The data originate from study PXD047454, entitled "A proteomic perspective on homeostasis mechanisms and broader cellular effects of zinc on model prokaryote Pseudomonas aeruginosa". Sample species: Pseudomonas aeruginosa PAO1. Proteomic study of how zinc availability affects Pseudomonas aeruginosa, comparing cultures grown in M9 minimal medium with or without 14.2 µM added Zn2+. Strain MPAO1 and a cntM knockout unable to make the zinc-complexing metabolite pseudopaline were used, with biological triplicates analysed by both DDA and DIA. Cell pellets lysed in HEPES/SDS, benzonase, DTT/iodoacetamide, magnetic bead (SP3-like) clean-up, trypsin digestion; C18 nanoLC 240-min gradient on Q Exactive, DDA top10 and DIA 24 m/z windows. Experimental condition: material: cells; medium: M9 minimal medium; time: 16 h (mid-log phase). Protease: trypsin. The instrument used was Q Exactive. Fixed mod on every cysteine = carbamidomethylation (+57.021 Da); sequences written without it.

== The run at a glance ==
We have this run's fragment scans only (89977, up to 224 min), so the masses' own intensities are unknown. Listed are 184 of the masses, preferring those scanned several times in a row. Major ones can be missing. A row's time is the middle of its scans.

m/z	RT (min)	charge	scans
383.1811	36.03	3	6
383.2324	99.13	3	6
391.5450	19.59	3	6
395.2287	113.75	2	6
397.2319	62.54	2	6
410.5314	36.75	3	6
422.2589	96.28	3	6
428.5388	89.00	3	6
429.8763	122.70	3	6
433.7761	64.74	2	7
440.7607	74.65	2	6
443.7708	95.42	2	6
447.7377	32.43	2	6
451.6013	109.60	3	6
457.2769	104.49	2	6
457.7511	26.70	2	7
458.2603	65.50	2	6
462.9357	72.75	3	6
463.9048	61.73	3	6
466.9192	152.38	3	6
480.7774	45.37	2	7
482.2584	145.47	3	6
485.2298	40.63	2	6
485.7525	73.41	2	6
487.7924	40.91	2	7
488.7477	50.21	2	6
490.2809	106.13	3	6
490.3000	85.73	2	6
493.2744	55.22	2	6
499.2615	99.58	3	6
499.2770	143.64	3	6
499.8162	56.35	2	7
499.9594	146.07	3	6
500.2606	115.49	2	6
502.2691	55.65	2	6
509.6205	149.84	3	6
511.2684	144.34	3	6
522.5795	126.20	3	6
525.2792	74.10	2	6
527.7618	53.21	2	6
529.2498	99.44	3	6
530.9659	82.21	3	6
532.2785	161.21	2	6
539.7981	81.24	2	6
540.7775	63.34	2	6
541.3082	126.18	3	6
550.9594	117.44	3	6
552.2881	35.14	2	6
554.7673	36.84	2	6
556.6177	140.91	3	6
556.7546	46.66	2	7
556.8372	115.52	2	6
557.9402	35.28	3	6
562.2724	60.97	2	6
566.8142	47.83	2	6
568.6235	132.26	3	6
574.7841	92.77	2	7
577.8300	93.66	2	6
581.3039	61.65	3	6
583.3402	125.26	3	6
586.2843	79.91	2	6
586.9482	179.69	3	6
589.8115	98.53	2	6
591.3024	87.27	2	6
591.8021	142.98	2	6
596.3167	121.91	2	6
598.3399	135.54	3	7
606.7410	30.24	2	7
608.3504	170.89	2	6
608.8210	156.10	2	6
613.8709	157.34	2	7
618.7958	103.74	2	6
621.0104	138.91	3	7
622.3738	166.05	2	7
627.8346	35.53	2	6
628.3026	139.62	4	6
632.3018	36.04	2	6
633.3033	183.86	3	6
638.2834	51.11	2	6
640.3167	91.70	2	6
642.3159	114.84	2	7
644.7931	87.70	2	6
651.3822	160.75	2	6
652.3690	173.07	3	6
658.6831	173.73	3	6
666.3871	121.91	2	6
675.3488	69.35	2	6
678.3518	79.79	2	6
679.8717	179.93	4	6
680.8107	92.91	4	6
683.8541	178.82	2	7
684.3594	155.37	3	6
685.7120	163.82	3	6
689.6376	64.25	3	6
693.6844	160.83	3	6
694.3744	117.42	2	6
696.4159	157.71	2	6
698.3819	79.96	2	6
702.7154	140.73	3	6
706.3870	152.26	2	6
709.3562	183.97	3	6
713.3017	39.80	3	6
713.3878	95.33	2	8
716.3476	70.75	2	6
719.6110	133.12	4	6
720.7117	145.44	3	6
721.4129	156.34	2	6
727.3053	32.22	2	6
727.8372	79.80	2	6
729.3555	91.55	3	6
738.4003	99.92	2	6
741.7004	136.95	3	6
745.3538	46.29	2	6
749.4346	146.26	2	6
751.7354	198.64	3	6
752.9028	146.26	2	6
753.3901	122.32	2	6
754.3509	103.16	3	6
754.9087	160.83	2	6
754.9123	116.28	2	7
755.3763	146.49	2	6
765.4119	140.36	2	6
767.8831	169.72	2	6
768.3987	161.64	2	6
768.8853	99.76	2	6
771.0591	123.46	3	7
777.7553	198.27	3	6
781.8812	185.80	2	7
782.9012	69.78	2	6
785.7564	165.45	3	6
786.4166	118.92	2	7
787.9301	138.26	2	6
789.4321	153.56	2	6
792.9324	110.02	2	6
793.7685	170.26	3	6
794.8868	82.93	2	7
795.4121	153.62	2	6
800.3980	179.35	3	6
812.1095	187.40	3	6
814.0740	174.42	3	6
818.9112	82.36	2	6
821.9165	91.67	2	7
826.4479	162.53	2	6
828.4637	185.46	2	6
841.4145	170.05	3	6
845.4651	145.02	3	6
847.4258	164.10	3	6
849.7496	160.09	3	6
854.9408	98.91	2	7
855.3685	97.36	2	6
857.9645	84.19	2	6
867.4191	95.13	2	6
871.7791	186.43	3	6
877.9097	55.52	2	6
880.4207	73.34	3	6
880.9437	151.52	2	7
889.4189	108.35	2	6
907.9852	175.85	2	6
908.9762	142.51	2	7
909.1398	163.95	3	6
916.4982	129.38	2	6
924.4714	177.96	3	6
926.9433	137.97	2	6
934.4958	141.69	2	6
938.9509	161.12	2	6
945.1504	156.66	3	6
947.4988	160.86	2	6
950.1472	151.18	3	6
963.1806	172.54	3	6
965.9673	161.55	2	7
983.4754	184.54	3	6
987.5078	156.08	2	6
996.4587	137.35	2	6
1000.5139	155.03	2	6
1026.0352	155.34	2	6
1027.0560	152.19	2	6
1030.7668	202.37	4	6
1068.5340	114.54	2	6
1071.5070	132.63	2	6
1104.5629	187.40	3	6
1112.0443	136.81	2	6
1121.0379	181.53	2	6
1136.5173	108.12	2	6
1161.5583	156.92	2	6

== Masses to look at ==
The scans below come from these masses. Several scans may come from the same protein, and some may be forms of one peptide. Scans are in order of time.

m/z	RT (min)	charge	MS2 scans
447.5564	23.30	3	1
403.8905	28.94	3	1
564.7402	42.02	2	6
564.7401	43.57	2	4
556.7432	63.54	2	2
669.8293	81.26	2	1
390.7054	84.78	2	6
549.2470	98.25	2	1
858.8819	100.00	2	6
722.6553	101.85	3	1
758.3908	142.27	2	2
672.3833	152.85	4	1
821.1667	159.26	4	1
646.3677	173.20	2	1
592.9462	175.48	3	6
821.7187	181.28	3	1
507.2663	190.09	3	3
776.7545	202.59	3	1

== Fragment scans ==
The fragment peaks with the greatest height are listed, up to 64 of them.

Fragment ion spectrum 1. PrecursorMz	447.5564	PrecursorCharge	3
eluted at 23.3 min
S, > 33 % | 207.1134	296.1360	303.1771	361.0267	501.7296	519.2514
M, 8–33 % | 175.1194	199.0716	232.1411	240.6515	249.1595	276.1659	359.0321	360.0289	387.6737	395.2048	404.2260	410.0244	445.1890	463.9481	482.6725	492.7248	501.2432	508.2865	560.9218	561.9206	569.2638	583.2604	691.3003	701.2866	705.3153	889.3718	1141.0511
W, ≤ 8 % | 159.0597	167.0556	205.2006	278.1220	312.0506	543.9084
Match: ASHVLQGEDQTR 99%
Peak labels: 175.1194 [y1]; 276.1659 [y2]; 404.2260 [y3]; 519.2514 [y4]; 705.3153 [y6]; 296.1360 [b3]; 395.2048 [b4]; 508.2865 [b5]; 501.2432 [y4-H2O]; 278.1220 [b3-H2O]

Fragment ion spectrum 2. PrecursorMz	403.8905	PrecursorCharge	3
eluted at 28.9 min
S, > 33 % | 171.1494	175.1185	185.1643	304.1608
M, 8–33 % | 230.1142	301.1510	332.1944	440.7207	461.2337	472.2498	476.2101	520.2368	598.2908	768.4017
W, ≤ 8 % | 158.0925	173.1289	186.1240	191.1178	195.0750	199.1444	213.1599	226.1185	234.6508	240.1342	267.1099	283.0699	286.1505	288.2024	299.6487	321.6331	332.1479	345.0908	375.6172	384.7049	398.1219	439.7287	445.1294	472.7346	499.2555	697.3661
Match: IVTQAVHEAGGK 99%
Peak labels: 332.1944 [y4]; 461.2337 [y5]; 598.2908 [y6]; 299.6487 [y6²⁺]; 697.3661 [y7]; 768.4017 [y8]; 384.7049 [y8²⁺]; 499.2555 [y10²⁺]; 213.1599 [b2]; 186.1240 [y2-H2O]; 439.7287 [y9-H2O²⁺]; 185.1643 [a2]; 301.1510 [internal TQA]

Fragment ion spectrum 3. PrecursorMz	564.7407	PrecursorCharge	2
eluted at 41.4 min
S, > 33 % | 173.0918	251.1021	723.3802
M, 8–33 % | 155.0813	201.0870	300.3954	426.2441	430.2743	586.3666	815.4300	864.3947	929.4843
Match: AEGDM(ox)M(ox)LAMK 20%; else AEGDM(ox)MLAM(ox)K 20%; else AEGDMM(ox)LAM(ox)K 20%
Peak labels (top candidate): 201.0870 [b2]; 864.3947 [y8-CH4SO]; 173.0918 [a2]

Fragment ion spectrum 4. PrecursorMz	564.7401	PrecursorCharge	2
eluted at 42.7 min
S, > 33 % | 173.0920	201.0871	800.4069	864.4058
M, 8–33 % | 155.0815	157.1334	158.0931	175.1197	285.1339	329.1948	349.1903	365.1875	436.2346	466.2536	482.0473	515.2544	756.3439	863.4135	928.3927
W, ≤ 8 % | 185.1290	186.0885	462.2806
Match: AEGDM(ox)M(ox)LAMK 65%; else AEGDM(ox)MLAM(ox)K 15%; else AEGDMM(ox)LAM(ox)K 10%
Peak labels (top candidate): 349.1903 [y3]; 756.3439 [y6]; 928.3927 [y8]; 201.0871 [b2]; 173.0920 [a2]; 157.1334 [internal LA-CO]; 185.1290 [internal LA]

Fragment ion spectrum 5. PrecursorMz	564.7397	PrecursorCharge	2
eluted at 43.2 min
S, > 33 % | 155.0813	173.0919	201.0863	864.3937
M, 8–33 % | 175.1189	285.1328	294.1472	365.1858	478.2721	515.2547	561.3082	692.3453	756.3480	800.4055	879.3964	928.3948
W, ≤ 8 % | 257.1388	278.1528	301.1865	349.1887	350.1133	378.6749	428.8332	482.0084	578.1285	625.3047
Match: AEGDMM(ox)LAM(ox)K 90%; else AEGDM(ox)MLAM(ox)K 10%
Peak labels (top candidate): 294.1472 [y2]; 365.1858 [y3]; 478.2721 [y4]; 625.3047 [y5]; 756.3480 [y6]; 378.6749 [y6²⁺]; 928.3948 [y8]; 201.0863 [b2]; 301.1865 [y3-CH4SO]; 561.3082 [y5-CH4SO]; 692.3453 [y6-CH4SO]; 864.3937 [y8-CH4SO]; 173.0919 [a2]

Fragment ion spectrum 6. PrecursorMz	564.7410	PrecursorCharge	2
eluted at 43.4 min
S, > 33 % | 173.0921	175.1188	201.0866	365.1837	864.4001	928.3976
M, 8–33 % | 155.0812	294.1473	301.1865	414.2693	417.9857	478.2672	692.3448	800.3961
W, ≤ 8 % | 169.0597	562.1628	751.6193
The same precursor as scan 5 and at about the same time. A modification may sit on another residue here, which would move the fragments between the two sites. The peaks in common include scan 5's b2, y2, y3, y4 and y8.
Match: AEGDM(ox)MLAM(ox)K 55%; else AEGDMM(ox)LAM(ox)K 30%
Peak labels (top candidate): 294.1473 [y2]; 365.1837 [y3]; 478.2672 [y4]; 928.3976 [y8]; 201.0866 [b2]; 301.1865 [y3-CH4SO]; 414.2693 [y4-CH4SO]; 692.3448 [y6-CH4SO]; 173.0921 [a2]

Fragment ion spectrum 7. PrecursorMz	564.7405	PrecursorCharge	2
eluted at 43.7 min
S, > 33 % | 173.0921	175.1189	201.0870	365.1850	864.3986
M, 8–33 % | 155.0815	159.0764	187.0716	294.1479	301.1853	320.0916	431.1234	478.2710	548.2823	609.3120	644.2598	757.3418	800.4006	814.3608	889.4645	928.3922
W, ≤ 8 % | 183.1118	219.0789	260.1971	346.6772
Same precursor as scan 5. A modification may sit on another residue here, which would move the fragments between the two sites. The peaks in common include scan 5's b2, y2, y3, y4 and y8.
Match: AEGDM(ox)MLAM(ox)K 95%
Peak labels: 294.1479 [y2]; 365.1850 [y3]; 478.2710 [y4]; 609.3120 [y5]; 928.3922 [y8]; 201.0870 [b2]; 301.1853 [y3-CH4SO]; 864.3986 [y8-CH4SO]; 173.0921 [a2]; 159.0764 [internal EG-CO]; 187.0716 [internal EG]; 219.0789 [internal AM(ox)]; 320.0916 [internal GDM(ox)]

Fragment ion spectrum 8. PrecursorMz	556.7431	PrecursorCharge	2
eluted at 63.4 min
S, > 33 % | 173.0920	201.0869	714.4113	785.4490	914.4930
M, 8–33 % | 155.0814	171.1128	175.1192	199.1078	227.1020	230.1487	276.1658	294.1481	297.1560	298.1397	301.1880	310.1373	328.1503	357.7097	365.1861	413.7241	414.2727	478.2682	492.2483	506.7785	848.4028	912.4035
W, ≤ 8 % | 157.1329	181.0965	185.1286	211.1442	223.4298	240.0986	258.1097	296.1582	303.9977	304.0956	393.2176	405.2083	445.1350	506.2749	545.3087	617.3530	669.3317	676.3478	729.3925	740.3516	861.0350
Relative to scan 5, the neutral mass is about 15.99 Da lighter. The peaks in common include scan 5's b2, y2, y3 and y4. Moved by the same mass: scan 5's y6 to 740.3516, y8 to 912.4035.
Match: AEGDMMLAM(ox)K 99%
Peak labels: 294.1481 [y2]; 365.1861 [y3]; 478.2682 [y4]; 740.3516 [y6]; 912.4035 [y8]; 201.0869 [b2]; 258.1097 [b3]; 230.1487 [y2-CH4SO]; 301.1880 [y3-CH4SO]; 414.2727 [y4-CH4SO]; 545.3087 [y5-CH4SO]; 848.4028 [y8-CH4SO]; 240.0986 [b3-H2O]; 173.0920 [a2]; 304.0956 [internal GDM]
Another precursor seems to contribute: TPEAPLVETR (2+, m/z 556.80): 175.1192 [y1]; 199.1078 [b2]; 276.1658 [y2]; 328.1503 [b3]; 405.2083 [y3]; 714.4113 [y6]; 785.4490 [y7]; 914.4930 [y8]

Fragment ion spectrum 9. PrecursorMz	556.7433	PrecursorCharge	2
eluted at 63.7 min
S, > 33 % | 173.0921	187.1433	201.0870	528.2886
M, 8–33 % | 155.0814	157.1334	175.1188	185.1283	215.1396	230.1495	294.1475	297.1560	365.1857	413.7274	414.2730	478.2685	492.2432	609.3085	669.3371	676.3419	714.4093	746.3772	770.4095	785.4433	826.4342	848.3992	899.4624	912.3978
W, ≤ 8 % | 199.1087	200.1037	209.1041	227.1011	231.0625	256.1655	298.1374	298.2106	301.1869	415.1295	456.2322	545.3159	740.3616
The same precursor as scan 8 and at about the same time. Recurring here: that scan's b2, y2, y3, y4 and y8.
Match: AEGDMMLAM(ox)K 99%
Peak labels: 294.1475 [y2]; 365.1857 [y3]; 478.2685 [y4]; 609.3085 [y5]; 912.3978 [y8]; 201.0870 [b2]; 230.1495 [y2-CH4SO]; 301.1869 [y3-CH4SO]; 414.2730 [y4-CH4SO]; 848.3992 [y8-CH4SO]; 173.0921 [a2]

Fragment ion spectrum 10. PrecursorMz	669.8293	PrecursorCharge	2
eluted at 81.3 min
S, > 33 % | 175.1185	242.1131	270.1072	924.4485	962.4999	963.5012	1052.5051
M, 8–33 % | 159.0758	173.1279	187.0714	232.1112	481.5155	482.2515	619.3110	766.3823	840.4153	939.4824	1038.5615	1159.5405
Match: DAVQSAFTSAGQR picked at isotope +1 99%
Peak labels: 175.1185 [y1]; 619.3110 [y6]; 766.3823 [y7]; 924.4485 [y9]; 1052.5051 [y10]; 187.0714 [b2]; 159.0758 [a2]

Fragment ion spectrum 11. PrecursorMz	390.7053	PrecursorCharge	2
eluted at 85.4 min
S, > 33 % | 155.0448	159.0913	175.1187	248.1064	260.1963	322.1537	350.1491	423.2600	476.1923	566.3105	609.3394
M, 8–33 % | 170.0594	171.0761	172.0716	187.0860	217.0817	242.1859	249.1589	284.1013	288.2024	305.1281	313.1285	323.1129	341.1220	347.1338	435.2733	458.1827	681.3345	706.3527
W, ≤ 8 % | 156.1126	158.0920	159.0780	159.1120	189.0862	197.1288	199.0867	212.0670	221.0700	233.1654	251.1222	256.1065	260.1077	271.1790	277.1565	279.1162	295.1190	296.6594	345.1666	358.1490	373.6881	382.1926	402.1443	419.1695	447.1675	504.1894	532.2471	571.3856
Match: not identified

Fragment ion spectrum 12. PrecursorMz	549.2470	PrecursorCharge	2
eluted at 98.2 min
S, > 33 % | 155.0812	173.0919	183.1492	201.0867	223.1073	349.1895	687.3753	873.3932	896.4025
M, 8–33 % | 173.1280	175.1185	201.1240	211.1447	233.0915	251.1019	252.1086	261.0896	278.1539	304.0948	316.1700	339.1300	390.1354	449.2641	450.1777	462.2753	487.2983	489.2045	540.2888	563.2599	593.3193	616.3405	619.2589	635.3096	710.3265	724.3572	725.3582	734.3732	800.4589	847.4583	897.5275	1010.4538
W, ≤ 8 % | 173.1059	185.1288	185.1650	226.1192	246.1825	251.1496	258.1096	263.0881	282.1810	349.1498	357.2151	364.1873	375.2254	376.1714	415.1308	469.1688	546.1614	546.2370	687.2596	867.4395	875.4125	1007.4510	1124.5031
Match: AEGDMMLAMK picked at isotope +1 99%
Peak labels: 278.1539 [y2]; 349.1895 [y3]; 462.2753 [y4]; 593.3193 [y5]; 724.3572 [y6]; 896.4025 [y8]; 201.0867 [b2]; 258.1096 [b3]; 1007.4510 [y9-H2O]; 173.0919 [a2]; 304.0948 [internal GDM]; 316.1700 [internal MLA]; 376.1714 [internal MML]; 725.3582 [y6 M+1]

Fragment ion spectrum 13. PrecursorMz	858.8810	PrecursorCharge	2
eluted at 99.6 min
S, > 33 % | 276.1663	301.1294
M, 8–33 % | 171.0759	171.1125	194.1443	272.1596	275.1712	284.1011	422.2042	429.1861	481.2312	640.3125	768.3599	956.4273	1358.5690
Match: GITSGETDGMQAFM(ox)AGK 95%
Peak labels: 275.1712 [y3]; 422.2042 [y4]; 640.3125 [y6]; 768.3599 [y7]; 956.4273 [y9]; 1358.5690 [y13]; 171.1125 [b2]; 272.1596 [b3]

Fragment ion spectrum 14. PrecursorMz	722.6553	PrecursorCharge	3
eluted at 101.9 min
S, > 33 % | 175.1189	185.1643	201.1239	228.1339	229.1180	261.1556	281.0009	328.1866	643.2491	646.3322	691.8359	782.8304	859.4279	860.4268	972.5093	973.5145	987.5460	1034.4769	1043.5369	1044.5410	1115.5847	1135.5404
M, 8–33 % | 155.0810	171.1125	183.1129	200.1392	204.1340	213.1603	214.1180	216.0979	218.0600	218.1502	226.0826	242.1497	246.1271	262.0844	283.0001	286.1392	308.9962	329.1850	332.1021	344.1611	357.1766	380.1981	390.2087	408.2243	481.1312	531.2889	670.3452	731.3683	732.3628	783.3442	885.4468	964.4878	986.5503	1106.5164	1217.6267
Match: INTCIGCNQACLDHTFGGK 90%
Peak labels: 204.1340 [y2]; 261.1556 [y3]; 408.2243 [y4]; 646.3322 [y6]; 1034.4769 [y9]; 782.8304 [y14²⁺]; 228.1339 [b2]; 329.1850 [b3]; 200.1392 [a2]

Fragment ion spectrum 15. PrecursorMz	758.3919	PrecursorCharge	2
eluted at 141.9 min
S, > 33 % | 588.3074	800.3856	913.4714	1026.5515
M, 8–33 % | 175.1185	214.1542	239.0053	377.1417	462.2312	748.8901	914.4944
Match: FGDGILLPDGQLDR 90%
Peak labels: 175.1185 [y1]; 588.3074 [y5]; 800.3856 [y7]; 913.4714 [y8]; 1026.5515 [y9]; 377.1417 [b4]

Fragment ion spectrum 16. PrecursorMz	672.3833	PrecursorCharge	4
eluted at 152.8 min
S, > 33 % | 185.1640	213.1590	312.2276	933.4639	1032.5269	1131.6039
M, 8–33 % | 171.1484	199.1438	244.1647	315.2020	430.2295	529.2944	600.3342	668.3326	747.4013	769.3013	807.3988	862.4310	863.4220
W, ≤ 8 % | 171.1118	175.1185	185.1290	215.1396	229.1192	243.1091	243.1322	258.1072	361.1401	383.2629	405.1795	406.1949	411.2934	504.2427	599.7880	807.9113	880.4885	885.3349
Match: unassigned
A peptide near this m/z would explain some peaks: LVVVADFAVDAPK (2+, m/z 672.38): 213.1590 [b2]; 244.1647 [y2]; 312.2276 [b3]; 315.2020 [y3]; 411.2934 [b4]; 430.2295 [y4]; 529.2944 [y5]; 600.3342 [y6]; 747.4013 [y7]; 862.4310 [y8]; 933.4639 [y9]; 1131.6039 [y11]

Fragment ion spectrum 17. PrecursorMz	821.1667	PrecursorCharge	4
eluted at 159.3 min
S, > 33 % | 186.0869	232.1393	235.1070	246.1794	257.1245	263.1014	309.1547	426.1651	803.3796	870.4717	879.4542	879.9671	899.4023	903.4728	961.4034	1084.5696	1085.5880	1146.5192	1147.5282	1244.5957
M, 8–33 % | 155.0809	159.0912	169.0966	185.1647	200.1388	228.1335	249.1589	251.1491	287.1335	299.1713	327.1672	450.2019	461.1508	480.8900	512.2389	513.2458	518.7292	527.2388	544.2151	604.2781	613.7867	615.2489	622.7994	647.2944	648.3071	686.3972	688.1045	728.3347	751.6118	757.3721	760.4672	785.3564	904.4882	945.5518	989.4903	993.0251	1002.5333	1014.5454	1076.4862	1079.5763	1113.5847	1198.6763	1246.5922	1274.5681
Match: unassigned
A peptide near this m/z would explain some peaks: DYQHALGNPGATANIVANTEIQVGEDKIDVK (4+, m/z 820.91): 246.1794 [y2]; 544.2151 [b4]; 615.2489 [b5]; 728.3347 [b6]; 785.3564 [b7]; 899.4023 [b8]; 903.4728 [y8]

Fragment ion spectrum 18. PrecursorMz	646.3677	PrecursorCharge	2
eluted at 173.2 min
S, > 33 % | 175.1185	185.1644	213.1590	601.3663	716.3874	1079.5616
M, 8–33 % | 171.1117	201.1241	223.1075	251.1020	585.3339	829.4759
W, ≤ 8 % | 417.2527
Match: VISYLDAILER 99%
Peak labels: 175.1185 [y1]; 601.3663 [y5]; 716.3874 [y6]; 829.4759 [y7]; 1079.5616 [y9]; 213.1590 [b2]; 185.1644 [a2]; 201.1241 [internal IS]; 223.1075 [internal SY-CO]; 251.1020 [internal SY]

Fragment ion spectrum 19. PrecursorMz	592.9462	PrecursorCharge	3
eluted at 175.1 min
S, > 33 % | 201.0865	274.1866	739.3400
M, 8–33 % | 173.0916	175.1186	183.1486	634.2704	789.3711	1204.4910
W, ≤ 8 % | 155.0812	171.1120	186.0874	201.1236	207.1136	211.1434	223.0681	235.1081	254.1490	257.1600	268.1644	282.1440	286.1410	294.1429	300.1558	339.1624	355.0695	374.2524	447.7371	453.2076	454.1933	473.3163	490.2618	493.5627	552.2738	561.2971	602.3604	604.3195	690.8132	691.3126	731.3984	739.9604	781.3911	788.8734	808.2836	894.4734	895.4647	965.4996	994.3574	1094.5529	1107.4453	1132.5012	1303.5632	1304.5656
Match: no peptide assigned
A peptide near this m/z would explain some peaks: QGLGDVIEAYEEVAKR (3+, m/z 592.98): 175.1186 [y1]; 186.0874 [b2]; 374.2524 [y3]; 473.3163 [y4]; 602.3604 [y5]; 894.4734 [y7]; 965.4996 [y8]; 1094.5529 [y9]

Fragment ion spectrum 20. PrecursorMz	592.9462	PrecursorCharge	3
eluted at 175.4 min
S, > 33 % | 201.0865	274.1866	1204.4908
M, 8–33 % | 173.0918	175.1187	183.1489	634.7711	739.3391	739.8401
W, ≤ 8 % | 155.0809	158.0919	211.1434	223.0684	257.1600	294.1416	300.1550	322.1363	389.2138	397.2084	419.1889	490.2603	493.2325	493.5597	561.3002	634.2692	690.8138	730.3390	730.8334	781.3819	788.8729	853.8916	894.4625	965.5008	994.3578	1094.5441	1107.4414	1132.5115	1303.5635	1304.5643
Match: none found

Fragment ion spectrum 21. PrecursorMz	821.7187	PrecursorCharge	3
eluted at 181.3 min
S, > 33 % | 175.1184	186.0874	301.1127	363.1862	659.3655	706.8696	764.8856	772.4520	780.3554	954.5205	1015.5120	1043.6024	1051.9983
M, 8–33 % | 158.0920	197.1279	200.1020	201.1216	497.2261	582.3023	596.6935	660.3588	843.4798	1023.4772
Match: unassigned

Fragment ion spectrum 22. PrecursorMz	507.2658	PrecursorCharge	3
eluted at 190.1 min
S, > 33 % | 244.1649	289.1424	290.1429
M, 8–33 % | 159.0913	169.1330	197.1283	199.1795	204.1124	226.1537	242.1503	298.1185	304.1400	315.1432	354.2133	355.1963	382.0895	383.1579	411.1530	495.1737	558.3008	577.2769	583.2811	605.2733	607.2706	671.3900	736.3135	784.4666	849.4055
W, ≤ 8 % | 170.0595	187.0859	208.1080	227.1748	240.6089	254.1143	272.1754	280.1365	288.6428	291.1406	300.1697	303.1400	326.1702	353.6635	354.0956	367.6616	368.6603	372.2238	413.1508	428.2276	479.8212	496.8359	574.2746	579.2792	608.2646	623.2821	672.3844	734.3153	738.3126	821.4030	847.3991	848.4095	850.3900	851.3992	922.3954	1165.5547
Match: unknown

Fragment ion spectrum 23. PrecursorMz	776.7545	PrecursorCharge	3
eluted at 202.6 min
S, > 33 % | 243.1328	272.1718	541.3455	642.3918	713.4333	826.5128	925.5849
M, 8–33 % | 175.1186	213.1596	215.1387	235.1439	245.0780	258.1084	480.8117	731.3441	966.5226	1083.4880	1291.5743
Match: VGVDDLVAGGYDEIVLATGIVPR 90%
Peak labels: 175.1186 [y1]; 272.1718 [y2]; 541.3455 [y5]; 642.3918 [y6]; 713.4333 [y7]; 826.5128 [y8]; 925.5849 [y9]; 213.1596 [internal LV]; 215.1387 [internal EI-CO]; 243.1328 [internal EI]; 245.0780 [internal DE]

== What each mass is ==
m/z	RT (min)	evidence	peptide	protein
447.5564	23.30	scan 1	ASHVLQGEDQTR	putA
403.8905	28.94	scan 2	IVTQAVHEAGGK	fadH1
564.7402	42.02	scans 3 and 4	AEGDM(ox)M(ox)LAMK (site uncertain)	SCP2 domain-containing protein (Q9I2R5)
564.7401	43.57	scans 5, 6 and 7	AEGDM(ox)MLAM(ox)K	SCP2 domain-containing protein (Q9I2R5)
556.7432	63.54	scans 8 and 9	AEGDMMLAM(ox)K	SCP2 domain-containing protein (Q9I2R5)
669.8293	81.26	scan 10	DAVQSAFTSAGQR picked at isotope +1	putA
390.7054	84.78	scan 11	unknown	-
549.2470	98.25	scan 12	AEGDMMLAMK picked at isotope +1	SCP2 domain-containing protein (Q9I2R5)
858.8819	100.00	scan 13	GITSGETDGMQAFM(ox)AGK	SCP2 domain-containing protein (Q9I2R5)
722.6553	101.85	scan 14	INTCIGCNQACLDHTFGGK	fadH1
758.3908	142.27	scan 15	FGDGILLPDGQLDR	coaE
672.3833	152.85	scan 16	unknown	-
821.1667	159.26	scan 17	unknown	-
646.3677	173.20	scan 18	VISYLDAILER	fadH1
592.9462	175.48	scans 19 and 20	unknown	-
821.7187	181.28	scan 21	unknown	-
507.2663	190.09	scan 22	unknown	-
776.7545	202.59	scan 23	VGVDDLVAGGYDEIVLATGIVPR	fadH1

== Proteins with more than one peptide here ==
- Scans 1 and 10: 2 peptides of Bifunctional protein PutA (putA, Q9I5F6). These scans cover residues 4-15 and 835-847 of its 1060 residues.
- Scans 2, 14, 18 and 23: 4 peptides of 2,4-dienoyl-CoA reductase FadH1 (fadH1, Q9HZB6). These scans cover residues 90-101, 336-354, 453-475 and 487-497 of its 679 residues.
- Scans 4, 5, 6, 7, 8, 9, 12 and 13: 2 peptides of SCP2 domain-containing protein (PA1830, Q9I2R5). These scans cover residues 69-85 and 88-97 of its 104 residues. Scan 3 may belong here too.